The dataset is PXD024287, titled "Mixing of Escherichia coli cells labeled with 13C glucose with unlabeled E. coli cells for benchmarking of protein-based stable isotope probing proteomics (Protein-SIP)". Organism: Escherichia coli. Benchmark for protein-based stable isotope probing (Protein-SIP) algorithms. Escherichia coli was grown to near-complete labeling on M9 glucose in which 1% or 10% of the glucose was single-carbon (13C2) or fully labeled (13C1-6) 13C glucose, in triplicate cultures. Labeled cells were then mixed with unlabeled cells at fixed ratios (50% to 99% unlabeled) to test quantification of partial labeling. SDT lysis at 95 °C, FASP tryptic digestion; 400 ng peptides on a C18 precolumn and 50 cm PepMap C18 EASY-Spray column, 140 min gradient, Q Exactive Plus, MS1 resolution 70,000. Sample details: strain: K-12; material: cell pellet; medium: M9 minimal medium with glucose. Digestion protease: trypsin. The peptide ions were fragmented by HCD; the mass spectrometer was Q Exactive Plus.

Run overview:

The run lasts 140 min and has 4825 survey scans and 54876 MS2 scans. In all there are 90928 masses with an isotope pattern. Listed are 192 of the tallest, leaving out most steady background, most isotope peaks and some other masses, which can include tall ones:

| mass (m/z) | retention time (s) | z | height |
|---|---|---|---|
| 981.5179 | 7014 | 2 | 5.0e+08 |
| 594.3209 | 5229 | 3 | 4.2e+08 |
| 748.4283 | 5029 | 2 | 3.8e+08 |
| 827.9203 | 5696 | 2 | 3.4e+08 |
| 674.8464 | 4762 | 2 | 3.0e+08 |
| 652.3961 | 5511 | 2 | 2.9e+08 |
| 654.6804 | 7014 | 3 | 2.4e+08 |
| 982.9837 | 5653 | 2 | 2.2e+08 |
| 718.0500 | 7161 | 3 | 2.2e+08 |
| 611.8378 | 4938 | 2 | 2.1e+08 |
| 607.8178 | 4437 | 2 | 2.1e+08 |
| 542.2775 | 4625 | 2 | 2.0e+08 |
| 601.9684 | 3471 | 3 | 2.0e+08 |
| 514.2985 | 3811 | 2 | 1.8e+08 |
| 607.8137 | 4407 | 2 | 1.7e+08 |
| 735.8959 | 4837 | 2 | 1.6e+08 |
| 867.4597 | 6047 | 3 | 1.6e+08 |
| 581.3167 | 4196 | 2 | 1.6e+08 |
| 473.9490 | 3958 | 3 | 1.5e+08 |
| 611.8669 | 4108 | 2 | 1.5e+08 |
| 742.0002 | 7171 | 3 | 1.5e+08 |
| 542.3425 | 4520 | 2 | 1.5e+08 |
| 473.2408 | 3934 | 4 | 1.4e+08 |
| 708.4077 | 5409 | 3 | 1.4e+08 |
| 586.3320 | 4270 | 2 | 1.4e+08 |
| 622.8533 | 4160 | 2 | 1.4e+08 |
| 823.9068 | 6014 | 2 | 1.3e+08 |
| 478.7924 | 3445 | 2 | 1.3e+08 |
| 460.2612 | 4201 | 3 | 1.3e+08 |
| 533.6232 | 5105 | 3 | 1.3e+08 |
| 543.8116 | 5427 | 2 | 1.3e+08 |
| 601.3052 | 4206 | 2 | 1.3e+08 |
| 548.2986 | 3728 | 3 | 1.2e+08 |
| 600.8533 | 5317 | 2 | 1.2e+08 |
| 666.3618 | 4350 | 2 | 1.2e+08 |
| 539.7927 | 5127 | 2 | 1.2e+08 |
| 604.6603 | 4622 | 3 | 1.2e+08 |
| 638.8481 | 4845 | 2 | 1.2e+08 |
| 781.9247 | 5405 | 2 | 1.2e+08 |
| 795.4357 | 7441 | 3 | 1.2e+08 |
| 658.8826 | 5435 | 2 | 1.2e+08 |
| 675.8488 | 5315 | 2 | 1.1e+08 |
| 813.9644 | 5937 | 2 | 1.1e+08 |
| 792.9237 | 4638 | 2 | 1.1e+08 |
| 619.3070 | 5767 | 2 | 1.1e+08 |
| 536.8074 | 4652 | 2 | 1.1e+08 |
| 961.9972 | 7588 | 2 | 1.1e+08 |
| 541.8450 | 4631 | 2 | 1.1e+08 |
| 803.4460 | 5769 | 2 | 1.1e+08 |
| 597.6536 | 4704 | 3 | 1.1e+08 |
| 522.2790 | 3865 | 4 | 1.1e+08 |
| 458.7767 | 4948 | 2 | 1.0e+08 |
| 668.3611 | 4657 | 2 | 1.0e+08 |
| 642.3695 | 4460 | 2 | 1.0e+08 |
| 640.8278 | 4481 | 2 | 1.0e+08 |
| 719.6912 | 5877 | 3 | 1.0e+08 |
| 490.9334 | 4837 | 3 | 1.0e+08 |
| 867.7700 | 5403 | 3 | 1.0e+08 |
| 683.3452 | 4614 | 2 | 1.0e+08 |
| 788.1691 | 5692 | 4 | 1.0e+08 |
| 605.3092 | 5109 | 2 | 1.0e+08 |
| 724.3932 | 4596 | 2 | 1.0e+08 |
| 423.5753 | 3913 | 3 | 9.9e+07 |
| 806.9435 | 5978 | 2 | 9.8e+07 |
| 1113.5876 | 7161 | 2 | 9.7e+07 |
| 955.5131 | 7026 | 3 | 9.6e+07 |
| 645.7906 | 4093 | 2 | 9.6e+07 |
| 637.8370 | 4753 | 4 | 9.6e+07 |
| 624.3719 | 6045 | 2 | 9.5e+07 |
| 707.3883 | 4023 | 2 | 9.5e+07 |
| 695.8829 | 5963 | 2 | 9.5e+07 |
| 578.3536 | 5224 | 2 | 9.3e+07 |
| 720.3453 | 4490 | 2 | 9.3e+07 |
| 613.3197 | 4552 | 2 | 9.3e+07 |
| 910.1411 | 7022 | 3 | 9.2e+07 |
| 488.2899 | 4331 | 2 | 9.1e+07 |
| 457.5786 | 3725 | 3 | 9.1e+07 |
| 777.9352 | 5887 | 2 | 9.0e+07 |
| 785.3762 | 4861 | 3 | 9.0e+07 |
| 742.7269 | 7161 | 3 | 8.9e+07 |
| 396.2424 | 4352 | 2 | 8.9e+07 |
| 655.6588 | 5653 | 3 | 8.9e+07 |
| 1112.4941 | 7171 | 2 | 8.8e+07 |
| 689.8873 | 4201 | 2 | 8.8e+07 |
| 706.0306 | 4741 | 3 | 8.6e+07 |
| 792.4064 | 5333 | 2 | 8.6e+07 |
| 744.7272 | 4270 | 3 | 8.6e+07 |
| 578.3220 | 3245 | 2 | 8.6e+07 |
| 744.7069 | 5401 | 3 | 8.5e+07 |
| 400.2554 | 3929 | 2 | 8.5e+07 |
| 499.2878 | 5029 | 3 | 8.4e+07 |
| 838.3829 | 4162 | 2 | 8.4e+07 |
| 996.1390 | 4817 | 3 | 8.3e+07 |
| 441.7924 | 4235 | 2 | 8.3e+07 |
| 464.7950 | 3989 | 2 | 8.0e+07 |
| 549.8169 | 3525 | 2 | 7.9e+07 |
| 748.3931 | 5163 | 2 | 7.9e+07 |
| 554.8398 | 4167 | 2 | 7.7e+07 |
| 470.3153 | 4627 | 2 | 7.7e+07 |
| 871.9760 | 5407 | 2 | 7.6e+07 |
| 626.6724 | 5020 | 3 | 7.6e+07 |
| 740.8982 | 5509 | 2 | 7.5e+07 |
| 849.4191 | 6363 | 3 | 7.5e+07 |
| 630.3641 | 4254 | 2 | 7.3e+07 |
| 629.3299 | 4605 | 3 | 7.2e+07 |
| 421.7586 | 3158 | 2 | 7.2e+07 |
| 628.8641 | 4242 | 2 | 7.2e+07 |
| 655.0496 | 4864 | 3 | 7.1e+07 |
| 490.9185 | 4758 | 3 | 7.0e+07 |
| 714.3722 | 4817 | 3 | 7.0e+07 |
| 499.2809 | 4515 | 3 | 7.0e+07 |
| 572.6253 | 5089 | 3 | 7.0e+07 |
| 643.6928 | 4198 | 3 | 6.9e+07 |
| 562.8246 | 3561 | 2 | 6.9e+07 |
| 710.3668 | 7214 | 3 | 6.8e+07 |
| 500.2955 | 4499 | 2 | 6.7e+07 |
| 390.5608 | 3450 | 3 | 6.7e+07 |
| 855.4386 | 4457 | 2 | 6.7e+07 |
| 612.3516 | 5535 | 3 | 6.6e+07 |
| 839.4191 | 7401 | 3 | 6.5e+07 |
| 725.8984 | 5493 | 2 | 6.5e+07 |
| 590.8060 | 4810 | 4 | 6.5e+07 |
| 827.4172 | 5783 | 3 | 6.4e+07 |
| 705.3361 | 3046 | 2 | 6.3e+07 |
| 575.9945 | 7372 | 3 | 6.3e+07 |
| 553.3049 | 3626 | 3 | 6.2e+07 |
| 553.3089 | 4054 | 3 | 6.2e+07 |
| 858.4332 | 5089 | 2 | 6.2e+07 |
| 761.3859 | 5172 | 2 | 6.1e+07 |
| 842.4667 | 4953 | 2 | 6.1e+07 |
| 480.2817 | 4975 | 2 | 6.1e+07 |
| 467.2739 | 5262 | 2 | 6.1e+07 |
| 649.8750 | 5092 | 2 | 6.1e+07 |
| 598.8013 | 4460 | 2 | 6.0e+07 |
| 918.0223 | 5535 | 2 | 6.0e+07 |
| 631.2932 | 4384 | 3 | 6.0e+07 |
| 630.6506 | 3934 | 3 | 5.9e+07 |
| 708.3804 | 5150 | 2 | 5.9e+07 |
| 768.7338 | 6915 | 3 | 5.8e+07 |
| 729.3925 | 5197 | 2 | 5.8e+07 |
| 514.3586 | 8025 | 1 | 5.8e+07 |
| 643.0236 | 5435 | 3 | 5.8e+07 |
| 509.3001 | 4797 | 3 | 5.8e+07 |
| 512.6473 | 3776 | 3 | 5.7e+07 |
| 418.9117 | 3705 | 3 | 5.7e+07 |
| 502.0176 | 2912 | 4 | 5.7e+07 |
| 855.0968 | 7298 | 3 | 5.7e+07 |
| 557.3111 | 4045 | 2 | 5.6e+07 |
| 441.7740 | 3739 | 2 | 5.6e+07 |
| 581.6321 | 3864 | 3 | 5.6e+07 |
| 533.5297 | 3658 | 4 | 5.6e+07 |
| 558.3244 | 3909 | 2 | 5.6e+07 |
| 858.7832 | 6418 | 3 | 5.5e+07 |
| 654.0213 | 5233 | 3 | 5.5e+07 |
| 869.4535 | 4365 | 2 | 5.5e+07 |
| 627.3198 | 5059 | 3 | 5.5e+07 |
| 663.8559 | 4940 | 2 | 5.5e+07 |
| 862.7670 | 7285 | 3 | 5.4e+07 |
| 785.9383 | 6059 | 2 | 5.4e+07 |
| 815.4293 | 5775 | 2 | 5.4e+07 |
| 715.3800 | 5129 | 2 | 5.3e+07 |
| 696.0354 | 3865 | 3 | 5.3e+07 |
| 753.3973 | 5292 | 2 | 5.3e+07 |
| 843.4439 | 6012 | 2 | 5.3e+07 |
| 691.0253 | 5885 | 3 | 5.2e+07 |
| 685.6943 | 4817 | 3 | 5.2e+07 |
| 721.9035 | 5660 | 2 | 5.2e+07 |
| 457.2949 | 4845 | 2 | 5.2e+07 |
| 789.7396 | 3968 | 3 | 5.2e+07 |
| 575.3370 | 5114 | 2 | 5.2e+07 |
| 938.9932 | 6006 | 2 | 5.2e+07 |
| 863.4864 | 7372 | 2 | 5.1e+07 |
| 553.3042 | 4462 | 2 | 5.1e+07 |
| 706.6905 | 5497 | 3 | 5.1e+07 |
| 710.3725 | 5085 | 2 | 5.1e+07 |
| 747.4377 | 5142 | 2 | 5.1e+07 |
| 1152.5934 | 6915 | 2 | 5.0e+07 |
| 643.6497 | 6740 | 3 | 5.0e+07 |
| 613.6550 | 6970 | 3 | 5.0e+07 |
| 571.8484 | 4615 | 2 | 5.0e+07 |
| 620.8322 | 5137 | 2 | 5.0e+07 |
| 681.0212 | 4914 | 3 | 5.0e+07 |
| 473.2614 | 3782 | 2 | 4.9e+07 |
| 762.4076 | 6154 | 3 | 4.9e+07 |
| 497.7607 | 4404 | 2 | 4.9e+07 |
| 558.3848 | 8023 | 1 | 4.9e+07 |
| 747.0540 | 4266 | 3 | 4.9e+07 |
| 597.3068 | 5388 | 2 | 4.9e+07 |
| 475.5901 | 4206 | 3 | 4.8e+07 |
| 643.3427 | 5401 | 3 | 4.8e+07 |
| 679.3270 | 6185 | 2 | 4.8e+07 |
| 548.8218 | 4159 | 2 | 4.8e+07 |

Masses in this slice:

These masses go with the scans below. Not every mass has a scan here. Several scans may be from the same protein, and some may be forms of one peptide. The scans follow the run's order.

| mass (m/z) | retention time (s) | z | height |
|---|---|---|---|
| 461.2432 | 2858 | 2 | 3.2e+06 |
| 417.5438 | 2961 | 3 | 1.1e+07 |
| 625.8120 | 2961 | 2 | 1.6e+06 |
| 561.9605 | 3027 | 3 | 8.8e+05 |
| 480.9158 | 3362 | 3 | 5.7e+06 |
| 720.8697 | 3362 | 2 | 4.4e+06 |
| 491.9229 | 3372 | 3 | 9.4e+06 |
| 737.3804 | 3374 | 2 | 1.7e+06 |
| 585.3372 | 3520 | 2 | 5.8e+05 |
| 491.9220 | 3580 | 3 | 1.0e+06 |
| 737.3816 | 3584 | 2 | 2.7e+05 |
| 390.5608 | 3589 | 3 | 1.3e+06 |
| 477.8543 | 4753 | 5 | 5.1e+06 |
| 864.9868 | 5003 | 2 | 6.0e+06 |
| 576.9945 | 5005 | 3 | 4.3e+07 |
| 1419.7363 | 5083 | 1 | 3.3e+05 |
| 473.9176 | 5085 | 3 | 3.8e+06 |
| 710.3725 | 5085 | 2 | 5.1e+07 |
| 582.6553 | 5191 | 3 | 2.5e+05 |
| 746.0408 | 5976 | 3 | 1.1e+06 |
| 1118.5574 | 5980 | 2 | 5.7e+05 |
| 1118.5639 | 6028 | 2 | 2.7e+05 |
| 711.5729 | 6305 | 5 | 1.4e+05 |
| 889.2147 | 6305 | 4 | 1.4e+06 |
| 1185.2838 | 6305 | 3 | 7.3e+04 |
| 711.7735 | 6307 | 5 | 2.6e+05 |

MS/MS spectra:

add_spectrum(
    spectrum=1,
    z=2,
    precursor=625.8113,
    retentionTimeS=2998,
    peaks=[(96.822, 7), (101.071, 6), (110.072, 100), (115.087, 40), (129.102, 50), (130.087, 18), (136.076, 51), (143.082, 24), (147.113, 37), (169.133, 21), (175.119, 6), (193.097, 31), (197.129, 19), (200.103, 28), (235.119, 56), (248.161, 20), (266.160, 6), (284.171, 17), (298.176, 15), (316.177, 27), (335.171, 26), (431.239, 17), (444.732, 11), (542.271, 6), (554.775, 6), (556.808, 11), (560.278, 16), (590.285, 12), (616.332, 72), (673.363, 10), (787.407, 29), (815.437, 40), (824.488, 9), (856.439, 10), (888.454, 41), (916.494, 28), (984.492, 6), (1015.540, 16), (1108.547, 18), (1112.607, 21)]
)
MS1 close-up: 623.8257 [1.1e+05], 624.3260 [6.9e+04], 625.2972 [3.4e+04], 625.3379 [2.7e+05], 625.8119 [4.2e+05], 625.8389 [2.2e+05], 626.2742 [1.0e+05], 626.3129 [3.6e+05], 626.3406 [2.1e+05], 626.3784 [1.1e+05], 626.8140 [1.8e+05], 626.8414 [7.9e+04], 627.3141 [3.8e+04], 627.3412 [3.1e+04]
Matched peaks: 147.11 y1, 284.17 y2, 431.24 y3, 560.28 y4, 673.36 y5, 787.41 y6, 888.45 y7, 444.73 y7(2+), 1108.55 y9, 554.78 y9(2+), 590.29 y10(2+), 143.08 b2, 200.10 b3, 129.10 y1-18, 130.09 y1-17, 266.16 y2-18, 542.27 y4-18, 115.09 a2, 110.07 imm(H), 136.08 imm(Y)
Peptide matches:
1) AAGYTNIEFHK - 0.99

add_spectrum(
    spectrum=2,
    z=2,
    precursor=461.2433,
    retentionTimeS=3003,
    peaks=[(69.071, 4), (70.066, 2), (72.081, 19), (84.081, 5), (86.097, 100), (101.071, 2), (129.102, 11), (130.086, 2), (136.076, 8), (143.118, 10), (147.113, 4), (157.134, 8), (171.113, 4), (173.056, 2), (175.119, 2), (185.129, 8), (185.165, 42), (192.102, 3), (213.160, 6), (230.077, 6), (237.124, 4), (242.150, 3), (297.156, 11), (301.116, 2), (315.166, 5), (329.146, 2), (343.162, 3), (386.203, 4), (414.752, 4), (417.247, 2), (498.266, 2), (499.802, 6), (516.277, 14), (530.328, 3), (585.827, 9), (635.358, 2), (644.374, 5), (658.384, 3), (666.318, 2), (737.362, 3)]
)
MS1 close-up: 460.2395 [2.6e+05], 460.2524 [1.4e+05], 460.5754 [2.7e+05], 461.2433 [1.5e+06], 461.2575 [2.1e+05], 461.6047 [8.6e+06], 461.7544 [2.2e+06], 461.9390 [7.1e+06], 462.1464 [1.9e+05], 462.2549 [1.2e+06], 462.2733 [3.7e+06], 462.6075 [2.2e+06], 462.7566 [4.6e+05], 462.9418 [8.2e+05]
Matched peaks: 175.12 y1, 666.32 y6, 737.36 y7, 185.13 b2, 157.13 a2, 86.10 imm(L/I)
Peptide matches:
1) LAAGSFEAR - 0.90

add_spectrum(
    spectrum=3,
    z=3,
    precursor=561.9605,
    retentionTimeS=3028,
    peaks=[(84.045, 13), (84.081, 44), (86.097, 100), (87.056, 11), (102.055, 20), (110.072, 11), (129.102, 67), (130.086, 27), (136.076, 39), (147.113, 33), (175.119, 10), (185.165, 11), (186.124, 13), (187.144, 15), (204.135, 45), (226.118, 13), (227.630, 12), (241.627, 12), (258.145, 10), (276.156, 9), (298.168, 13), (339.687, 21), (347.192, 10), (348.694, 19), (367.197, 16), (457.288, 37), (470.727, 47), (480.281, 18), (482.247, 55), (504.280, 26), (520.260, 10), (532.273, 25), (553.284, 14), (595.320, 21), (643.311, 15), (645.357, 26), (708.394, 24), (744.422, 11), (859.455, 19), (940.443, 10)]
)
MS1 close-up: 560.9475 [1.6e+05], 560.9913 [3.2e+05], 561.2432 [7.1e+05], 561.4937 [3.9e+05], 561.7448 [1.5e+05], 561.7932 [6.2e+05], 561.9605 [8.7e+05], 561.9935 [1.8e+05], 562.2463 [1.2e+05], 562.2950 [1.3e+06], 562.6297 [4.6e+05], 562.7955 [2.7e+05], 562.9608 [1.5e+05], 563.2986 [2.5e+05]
Matched peaks: 147.11 y1, 276.16 y2, 347.19 y3, 532.27 y5, 645.36 y6, 744.42 y7, 859.46 y8, 482.25 b4, 241.63 b4(2+), 298.17 b5(2+), 348.69 b6(2+), 940.44 b8, 470.73 b8(2+), 520.26 b9(2+), 129.10 y1-18, 130.09 y1-17, 258.15 y2-18, 339.69 b6-18(2+), 84.05 imm(E-18), 84.08 imm(K-17), 86.10 imm(L/I), 87.06 imm(N), 102.06 imm(E), 110.07 imm(H)
Peptide matches:
1) SRTHLTEDVINAAEK - 0.99

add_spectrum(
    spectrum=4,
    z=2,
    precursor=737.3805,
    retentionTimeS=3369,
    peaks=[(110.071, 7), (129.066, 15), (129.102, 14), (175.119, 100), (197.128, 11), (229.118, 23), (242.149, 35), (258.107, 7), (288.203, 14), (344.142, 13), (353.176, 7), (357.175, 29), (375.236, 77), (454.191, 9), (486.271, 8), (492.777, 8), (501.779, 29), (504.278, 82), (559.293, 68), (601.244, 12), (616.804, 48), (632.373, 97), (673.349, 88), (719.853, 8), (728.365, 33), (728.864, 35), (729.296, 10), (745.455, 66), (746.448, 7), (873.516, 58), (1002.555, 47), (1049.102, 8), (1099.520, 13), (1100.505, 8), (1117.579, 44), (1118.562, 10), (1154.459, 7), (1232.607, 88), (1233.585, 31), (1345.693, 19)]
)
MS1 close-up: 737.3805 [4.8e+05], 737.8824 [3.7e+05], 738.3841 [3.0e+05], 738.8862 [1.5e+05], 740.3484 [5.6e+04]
Matched peaks: 175.12 y1, 288.20 y2, 375.24 y3, 504.28 y4, 632.37 y5, 745.46 y6, 873.52 y7, 1002.56 y8, 501.78 y8(2+), 1117.58 y9, 559.29 y9(2+), 1232.61 y10, 616.80 y10(2+), 1345.69 y11, 673.35 y11(2+), 129.07 b2, 242.15 b3, 357.18 b4, 601.24 b6, 729.30 b7, 1099.52 b10, 486.27 y4-18, 492.78 y8-18(2+), 454.19 b5-18, 728.37 parent-18(2+), 728.86 parent-17(2+), 229.12 internal-LD, 258.11 internal-EQ, 344.14 internal-LDD
Peptide matches:
1) GALDDEQLKESIR - 0.99

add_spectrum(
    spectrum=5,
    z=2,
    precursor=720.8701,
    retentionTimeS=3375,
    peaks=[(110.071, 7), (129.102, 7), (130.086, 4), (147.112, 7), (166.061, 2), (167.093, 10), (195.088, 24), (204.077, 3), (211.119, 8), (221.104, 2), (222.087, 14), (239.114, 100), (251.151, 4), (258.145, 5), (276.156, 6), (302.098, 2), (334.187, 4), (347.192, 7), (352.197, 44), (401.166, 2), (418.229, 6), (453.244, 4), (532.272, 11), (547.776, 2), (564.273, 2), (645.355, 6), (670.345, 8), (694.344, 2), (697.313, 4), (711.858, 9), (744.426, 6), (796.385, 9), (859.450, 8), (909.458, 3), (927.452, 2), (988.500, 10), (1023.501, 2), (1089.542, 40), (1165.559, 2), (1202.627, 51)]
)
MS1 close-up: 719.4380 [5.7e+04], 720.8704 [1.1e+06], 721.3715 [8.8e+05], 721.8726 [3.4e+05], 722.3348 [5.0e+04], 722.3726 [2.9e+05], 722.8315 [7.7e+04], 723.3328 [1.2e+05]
Relative to scan 3, this peptide measures about 243.13 Da lighter. Recurring here: that scan's y1, y2, y3, y5, y6, y7 and y8. Shifted by that mass: scan 3's b4 to 239.11 (b2 here), b8 to 697.31 (b6 here).
Matched peaks: 147.11 y1, 276.16 y2, 347.19 y3, 418.23 y4, 532.27 y5, 645.36 y6, 744.43 y7, 859.45 y8, 988.50 y9, 1089.54 y10, 1202.63 y11, 670.35 y12(2+), 239.11 b2, 352.20 b3, 453.24 b4, 697.31 b6, 796.39 b7, 909.46 b8, 1023.50 b9, 547.78 b10(2+), 129.10 y1-18, 130.09 y1-17, 258.15 y2-18, 221.10 b2-18, 334.19 b3-18, 564.27 b5-18, 211.12 a2, 711.86 parent-18(2+), 251.15 internal-HL, 110.07 imm(H)
Peptide matches:
1) THLTEDVINAAEK - 0.99

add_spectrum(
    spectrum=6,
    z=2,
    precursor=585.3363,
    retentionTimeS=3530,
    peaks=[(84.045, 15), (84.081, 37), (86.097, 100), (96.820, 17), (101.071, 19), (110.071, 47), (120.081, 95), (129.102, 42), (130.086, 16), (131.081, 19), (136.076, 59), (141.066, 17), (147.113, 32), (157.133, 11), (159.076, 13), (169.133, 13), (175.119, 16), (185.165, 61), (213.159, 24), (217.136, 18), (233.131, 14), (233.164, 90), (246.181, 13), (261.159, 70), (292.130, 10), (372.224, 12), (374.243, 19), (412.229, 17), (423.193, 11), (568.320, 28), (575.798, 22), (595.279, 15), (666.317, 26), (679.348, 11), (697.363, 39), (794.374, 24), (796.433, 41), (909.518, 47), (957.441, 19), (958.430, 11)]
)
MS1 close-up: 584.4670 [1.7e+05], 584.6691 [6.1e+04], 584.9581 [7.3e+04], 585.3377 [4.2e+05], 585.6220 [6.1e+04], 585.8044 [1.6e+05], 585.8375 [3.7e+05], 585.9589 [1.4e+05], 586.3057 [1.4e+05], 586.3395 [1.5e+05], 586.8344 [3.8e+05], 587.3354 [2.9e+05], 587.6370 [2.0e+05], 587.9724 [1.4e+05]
Matched peaks: 147.11 y1, 412.23 y3, 568.32 y5, 697.36 y6, 796.43 y7, 909.52 y8, 261.16 b2, 374.24 b3, 129.10 y1-18, 130.09 y1-17, 679.35 y6-18, 233.16 a2, 185.17 internal-LV-28, 213.16 internal-LV, 84.05 imm(E-18), 84.08 imm(K-17), 86.10 imm(L/I), 101.07 imm(Q), 110.07 imm(H), 120.08 imm(F)
Peptide matches:
1) FLLVEGVHQK - 0.99

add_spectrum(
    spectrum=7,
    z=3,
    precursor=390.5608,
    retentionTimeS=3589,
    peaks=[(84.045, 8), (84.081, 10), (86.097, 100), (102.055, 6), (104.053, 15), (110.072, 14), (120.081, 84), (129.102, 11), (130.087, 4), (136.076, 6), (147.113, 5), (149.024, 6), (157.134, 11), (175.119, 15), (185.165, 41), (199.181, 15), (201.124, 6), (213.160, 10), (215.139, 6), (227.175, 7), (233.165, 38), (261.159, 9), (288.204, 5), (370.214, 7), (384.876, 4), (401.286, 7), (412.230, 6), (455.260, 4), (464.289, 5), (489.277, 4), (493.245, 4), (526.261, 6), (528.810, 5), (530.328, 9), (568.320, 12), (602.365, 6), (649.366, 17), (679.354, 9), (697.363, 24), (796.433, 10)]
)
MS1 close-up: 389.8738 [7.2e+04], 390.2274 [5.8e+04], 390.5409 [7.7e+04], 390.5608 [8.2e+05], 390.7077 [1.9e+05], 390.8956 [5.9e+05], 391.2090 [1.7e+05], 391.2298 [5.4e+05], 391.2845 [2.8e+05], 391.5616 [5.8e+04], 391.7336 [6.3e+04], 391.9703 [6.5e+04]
The same neutral mass as scan 6, at another charge. Recurring here: that scan's b2, y1, y3, y5, y6 and y7.
Matched peaks: 147.11 y1, 412.23 y3, 568.32 y5, 697.36 y6, 796.43 y7, 455.26 y8(2+), 261.16 b2, 129.10 y1-18, 130.09 y1-17, 679.35 y6-18, 233.17 a2, 185.17 internal-LV-28, 199.18 internal-LL-28, 213.16 internal-LV, 227.18 internal-LL, 84.05 imm(E-18), 84.08 imm(K-17), 86.10 imm(L/I), 102.06 imm(E), 110.07 imm(H), 120.08 imm(F)
Peptide matches:
1) FLLVEGVHQK - 0.99

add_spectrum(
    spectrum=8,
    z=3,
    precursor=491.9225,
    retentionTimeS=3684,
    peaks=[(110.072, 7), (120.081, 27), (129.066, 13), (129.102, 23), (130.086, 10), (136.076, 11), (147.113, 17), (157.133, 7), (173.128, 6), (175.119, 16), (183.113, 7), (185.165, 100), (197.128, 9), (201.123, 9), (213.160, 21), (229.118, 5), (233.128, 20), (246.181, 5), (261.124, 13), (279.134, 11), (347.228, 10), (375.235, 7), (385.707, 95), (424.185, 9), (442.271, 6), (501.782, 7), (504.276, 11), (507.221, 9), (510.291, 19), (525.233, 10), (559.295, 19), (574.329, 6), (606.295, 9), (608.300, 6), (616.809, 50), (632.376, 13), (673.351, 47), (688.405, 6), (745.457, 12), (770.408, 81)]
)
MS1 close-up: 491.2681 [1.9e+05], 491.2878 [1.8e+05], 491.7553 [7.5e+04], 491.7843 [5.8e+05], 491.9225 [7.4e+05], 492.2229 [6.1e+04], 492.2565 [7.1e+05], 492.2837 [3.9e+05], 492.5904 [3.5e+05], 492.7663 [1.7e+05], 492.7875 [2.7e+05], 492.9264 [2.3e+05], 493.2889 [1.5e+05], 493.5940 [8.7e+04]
Same neutral mass as scan 4, at another charge, but 5 min later. Recurring here: scan 4's y3, y4, y5, y6, y8(2+), y9(2+), y10(2+) and y11(2+).
Matched peaks: 175.12 y1, 375.24 y3, 504.28 y4, 632.38 y5, 745.46 y6, 501.78 y8(2+), 559.30 y9(2+), 616.81 y10(2+), 673.35 y11(2+), 129.07 b2, 608.30 y10-17(2+)
Peptide matches:
1) GALDDEQLKESIR - 0.99

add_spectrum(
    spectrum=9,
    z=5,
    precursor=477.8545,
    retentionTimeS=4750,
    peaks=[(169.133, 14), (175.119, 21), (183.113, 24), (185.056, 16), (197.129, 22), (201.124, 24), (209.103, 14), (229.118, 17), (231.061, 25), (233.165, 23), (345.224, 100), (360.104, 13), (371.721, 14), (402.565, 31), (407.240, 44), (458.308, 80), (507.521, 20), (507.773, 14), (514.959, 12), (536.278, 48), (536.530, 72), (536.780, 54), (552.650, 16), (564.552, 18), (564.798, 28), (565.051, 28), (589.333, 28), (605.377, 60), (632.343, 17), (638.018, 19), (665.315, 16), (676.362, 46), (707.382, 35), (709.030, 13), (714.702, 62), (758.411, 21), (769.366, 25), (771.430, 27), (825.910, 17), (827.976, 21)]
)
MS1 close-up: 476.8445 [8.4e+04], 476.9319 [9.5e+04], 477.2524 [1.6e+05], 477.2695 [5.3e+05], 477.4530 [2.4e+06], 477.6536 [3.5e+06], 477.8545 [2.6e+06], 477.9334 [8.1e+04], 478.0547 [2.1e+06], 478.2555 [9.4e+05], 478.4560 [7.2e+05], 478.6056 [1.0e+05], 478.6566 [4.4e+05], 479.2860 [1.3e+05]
Matched peaks: 175.12 y1, 345.22 y3, 458.31 y4, 605.38 y5, 371.72 y6(2+), 407.24 y7(2+), 707.38 y12(2+), 771.43 y13(2+), 827.98 y14(2+), 638.02 y16(3+), 676.36 y17(3+), 714.70 y18(3+), 183.11 internal-SI-18, 201.12 internal-SI, 209.10 internal-AH, 229.12 internal-LD, 231.06 internal-DD, 360.10 internal-DDE
Peptide matches:
1) GALDDEQLKESIRDAHFIGLR via the M+2 peak - 0.99

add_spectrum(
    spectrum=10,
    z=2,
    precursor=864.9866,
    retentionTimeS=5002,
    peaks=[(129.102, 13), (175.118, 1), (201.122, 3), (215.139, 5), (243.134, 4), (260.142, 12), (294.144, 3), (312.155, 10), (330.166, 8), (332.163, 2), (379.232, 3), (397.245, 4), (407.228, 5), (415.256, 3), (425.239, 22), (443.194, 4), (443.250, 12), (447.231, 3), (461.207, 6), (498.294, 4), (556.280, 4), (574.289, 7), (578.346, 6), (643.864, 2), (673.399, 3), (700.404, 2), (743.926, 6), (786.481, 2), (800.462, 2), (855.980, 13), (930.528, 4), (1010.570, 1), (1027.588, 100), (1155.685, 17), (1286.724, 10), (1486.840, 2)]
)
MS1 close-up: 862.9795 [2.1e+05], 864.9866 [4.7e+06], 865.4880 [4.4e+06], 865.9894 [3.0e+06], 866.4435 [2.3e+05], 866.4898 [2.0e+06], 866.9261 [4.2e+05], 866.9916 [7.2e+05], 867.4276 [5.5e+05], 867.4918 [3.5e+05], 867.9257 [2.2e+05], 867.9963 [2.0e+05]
Matched peaks: 175.12 y1, 447.23 y4, 673.40 y6, 786.48 y7, 930.53 y9, 1027.59 y10, 1155.69 y11, 578.35 y11(2+), 1286.72 y12, 643.86 y12(2+), 700.40 y13(2+), 1486.84 y14, 743.93 y14(2+), 800.46 y15(2+), 243.13 b2, 330.17 b3, 443.25 b4, 574.29 b5, 1010.57 y10-17, 312.16 b3-18, 425.24 b4-18, 556.28 b5-18, 215.14 a2, 415.26 a4, 855.98 parent-18(2+), 201.12 internal-IS, 260.14 internal-MK, 332.16 internal-SLM
Peptide matches:
1) EISLMKPGSLLINASR - 0.99

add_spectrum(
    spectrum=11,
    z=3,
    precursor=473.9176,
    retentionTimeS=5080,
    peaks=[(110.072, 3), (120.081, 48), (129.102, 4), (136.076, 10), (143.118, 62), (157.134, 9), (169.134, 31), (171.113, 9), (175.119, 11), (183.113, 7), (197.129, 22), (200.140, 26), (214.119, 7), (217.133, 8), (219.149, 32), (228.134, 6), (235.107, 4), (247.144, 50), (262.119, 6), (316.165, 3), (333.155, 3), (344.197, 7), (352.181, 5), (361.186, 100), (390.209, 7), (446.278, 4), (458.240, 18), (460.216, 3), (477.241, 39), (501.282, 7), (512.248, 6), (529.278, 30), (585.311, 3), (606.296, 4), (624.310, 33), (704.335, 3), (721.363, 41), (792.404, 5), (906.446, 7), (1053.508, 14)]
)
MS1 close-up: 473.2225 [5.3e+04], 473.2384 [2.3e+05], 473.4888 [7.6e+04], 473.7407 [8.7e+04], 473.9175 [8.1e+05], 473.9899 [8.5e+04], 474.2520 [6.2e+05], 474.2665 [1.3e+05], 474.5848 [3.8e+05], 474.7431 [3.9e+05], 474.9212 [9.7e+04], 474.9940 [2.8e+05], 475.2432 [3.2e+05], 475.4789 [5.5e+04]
Matched peaks: 175.12 y1, 390.21 y3, 477.24 y4, 624.31 y5, 721.36 y6, 361.19 y6(2+), 792.40 y7, 906.45 y8, 1053.51 y9, 171.11 b2, 460.22 y4-17, 606.30 y5-18, 704.34 y6-17, 352.18 y6-18(2+), 143.12 a2, 169.13 internal-PV-28, 197.13 internal-PV, 219.15 internal-VF-28, 235.11 internal-FS, 247.14 internal-VF, 262.12 internal-FN, 316.17 internal-APF, 333.16 internal-FNA, 344.20 internal-PVF, 458.24 internal-PVFN, 529.28 internal-PVFNA, 120.08 imm(F)
Peptide matches:
1) GIPVFNAPFSNTR - 0.99

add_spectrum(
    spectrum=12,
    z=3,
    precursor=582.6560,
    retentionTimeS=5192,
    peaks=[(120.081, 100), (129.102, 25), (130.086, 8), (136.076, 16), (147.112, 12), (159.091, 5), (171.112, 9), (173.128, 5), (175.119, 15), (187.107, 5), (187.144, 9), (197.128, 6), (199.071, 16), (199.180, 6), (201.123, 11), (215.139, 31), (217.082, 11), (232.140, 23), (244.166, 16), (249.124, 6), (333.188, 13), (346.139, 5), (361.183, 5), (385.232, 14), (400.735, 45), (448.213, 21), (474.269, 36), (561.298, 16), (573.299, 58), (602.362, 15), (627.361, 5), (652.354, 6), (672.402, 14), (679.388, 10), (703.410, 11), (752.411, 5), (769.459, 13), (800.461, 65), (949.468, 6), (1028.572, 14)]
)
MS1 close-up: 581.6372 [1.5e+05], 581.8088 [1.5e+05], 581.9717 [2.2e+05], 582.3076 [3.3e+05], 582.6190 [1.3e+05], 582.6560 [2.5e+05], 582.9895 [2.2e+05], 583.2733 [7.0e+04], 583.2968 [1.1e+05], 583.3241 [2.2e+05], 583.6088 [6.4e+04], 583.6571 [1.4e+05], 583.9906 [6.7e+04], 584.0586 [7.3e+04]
Against scan 10, this peptide measures about 16.99 Da heavier. The peaks in common include that scan's y1. Shifted by that mass, divided by the ion's charge: that scan's y12(2+) to 652.35, y14(2+) to 752.41.
Matched peaks: 175.12 y1, 333.19 y3, 448.21 y4, 561.30 y5, 1028.57 y10, 652.35 y12(2+), 752.41 y14(2+), 769.46 y7-18, 385.23 y7-18(2+), 215.14 a2
Peptide matches:
1) EISLM[+15.9949]KPGSLLIN[+0.9840]ASR - 0.85

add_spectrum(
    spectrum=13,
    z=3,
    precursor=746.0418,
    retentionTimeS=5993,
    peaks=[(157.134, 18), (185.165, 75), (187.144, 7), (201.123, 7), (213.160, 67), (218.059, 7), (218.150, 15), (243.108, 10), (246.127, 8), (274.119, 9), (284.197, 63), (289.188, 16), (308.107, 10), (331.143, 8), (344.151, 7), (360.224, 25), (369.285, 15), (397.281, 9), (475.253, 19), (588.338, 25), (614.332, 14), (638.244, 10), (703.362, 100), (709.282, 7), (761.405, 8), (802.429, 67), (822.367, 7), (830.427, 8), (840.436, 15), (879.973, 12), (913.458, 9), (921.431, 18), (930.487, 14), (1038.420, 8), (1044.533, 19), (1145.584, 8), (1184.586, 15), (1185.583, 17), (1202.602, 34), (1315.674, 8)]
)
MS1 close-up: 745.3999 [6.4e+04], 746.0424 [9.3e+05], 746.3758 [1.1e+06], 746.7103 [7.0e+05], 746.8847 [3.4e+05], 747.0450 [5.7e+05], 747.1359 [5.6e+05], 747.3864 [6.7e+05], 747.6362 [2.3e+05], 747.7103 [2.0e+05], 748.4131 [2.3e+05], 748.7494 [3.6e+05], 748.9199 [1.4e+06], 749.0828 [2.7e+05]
Matched peaks: 218.15 y2, 289.19 y3, 360.22 y4, 475.25 y5, 588.34 y6, 703.36 y7, 802.43 y8, 930.49 y9, 1044.53 y10, 1145.58 y11, 1202.60 y12, 1315.67 y13, 213.16 b2, 284.20 b3, 397.28 b4, 614.33 b6, 761.41 b7, 921.43 b8, 201.12 y2-17, 913.46 y9-17, 1184.59 y12-18, 1185.58 y12-17, 185.17 a2, 369.29 a4, 218.06 internal-GC[+57.0215], 243.11 internal-NQ, 308.11 internal-C[+57.0215]F, 331.14 internal-IGC[+57.0215]
Peptide matches:
1) LVAIGC[+57.0215]FC[+57.0215]IGTNQVDLDAAAK - 0.99

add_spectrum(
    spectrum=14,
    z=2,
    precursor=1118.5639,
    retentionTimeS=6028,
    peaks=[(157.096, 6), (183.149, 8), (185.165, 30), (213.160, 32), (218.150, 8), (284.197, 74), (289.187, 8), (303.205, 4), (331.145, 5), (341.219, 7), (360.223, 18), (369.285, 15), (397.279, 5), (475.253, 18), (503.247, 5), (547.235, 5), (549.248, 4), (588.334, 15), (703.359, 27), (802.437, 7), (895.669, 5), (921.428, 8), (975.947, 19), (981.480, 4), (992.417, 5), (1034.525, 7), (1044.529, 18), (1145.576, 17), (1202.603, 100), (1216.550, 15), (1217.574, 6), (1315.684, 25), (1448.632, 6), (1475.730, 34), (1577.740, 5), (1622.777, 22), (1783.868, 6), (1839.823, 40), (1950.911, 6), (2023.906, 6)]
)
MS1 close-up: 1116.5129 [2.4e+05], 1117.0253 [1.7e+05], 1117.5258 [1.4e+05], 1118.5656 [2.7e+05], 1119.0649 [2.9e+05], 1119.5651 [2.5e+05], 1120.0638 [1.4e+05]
The same neutral mass as scan 13, at another charge. Recurring here: scan 13's y5, y6, y7, y8, y10, y11, y12 and y13.
Matched peaks: 218.15 y2, 289.19 y3, 360.22 y4, 475.25 y5, 588.33 y6, 703.36 y7, 802.44 y8, 1044.53 y10, 1145.58 y11, 1202.60 y12, 1315.68 y13, 1475.73 y14, 1622.78 y15, 1839.82 y17, 213.16 b2, 284.20 b3, 397.28 b4, 921.43 b8, 1034.53 b9, 185.17 a2, 369.29 a4, 331.15 internal-IGC[+57.0215], 341.22 internal-VAIG
Peptide matches:
1) LVAIGC[+57.0215]FC[+57.0215]IGTNQVDLDAAAK - 0.99

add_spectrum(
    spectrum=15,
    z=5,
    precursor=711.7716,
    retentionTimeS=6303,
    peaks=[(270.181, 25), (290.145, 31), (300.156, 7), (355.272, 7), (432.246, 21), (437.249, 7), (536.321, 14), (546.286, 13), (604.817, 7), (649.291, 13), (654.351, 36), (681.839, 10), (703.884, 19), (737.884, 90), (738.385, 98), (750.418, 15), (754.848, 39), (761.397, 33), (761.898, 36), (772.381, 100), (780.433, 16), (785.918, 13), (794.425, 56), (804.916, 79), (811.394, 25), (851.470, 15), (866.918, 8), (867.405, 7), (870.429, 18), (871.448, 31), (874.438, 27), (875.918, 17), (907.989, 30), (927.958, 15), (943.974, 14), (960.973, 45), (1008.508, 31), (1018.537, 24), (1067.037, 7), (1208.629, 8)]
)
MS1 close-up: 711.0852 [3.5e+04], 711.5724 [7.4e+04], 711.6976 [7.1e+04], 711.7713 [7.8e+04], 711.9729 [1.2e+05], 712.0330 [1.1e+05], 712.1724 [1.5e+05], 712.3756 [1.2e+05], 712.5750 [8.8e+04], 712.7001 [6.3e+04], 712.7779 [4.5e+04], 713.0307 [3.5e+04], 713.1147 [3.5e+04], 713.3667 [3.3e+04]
Matched peaks: 432.25 y4, 546.29 y5, 772.38 y7, 871.45 y8, 1008.51 y9, 1208.63 y11, 604.82 y11(2+), 654.35 y12(2+), 703.88 y13(2+), 761.40 y14(2+), 804.92 y15(2+), 870.43 y16(2+), 737.88 b14(2+), 794.43 b15(2+), 907.99 b17(2+), 785.92 b15-17(2+), 437.25 internal-VSLH, 738.39 b14(2+) iso1, 761.90 y14(2+) iso1
Peptide matches:
1) LPLGNATQVQHLSDLLNMSDVVSLHVPENPSTK via the M+1 peak - 0.85

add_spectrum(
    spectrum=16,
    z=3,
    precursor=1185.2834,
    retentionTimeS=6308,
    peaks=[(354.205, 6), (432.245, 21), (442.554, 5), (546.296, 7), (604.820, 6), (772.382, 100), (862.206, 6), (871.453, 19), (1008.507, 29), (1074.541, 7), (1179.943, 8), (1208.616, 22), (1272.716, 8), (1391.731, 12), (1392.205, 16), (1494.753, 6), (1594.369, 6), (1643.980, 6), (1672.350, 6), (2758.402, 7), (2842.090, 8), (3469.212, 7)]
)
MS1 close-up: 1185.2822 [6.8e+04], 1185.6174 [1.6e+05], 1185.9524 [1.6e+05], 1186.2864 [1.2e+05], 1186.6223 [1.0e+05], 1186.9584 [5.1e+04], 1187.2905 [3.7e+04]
Matched peaks: 432.25 y4, 546.30 y5, 772.38 y7, 871.45 y8, 1008.51 y9, 1208.62 y11, 604.82 y11(2+), 1494.75 y27(2+), 1672.35 y31(2+), 1272.72 b12, 1074.54 b20(2+), 1391.73 b26(2+)
Peptide matches:
1) LPLGNATQVQHLSDLLNMSDVVSLHVPENPSTK - 0.90

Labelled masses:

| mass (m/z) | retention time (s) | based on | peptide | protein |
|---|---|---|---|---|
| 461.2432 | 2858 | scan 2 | LAAGSFEAR | serA |
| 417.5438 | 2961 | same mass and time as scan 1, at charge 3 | AAGYTNIEFHK | serA |
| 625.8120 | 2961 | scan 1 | AAGYTNIEFHK | serA |
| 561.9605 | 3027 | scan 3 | SRTHLTEDVINAAEK | serA |
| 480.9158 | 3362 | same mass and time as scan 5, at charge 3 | THLTEDVINAAEK | serA |
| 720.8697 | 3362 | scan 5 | THLTEDVINAAEK | serA |
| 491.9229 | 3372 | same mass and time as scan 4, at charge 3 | GALDDEQLKESIR | serA |
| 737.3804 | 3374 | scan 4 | GALDDEQLKESIR | serA |
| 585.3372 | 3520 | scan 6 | FLLVEGVHQK | serA |
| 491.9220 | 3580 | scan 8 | GALDDEQLKESIR | serA |
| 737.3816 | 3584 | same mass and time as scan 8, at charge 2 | GALDDEQLKESIR | serA |
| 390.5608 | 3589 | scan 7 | FLLVEGVHQK | serA |
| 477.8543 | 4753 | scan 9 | GALDDEQLKESIRDAHFIGLR via the M+2 peak | serA |
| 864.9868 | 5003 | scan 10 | EISLMKPGSLLINASR | serA |
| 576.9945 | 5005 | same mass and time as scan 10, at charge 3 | EISLMKPGSLLINASR | serA |
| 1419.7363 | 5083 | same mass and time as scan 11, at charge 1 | GIPVFNAPFSNTR | serA |
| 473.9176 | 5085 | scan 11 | GIPVFNAPFSNTR | serA |
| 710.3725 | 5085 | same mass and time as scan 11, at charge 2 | GIPVFNAPFSNTR | serA |
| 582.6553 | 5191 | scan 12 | EISLM[+15.9949]KPGSLLIN[+0.9840]ASR | serA |
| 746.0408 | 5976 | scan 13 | LVAIGC[+57.0215]FC[+57.0215]IGTNQVDLDAAAK | serA |
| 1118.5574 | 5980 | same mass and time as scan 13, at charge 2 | LVAIGC[+57.0215]FC[+57.0215]IGTNQVDLDAAAK | serA |
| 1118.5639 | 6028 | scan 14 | LVAIGC[+57.0215]FC[+57.0215]IGTNQVDLDAAAK | serA |
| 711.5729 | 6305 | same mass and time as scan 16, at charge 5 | LPLGNATQVQHLSDLLNMSDVVSLHVPENPSTK | serA |
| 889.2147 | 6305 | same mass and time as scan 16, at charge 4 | LPLGNATQVQHLSDLLNMSDVVSLHVPENPSTK | serA |
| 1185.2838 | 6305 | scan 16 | LPLGNATQVQHLSDLLNMSDVVSLHVPENPSTK | serA |
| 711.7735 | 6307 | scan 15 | LPLGNATQVQHLSDLLNMSDVVSLHVPENPSTK via the M+1 peak | serA |

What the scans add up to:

- Scans 1, 2, 3, 4, 5, 6, 7, 8, 9, 10, 11, 12, 13, 14, 15 and 16: 11 peptides of D-3-phosphoglycerate dehydrogenase (serA, P0A9T2). These scans cover residues 13-22, 29-96, 98-110, 142-150, 186-218 and 225-240 of its 410 residues.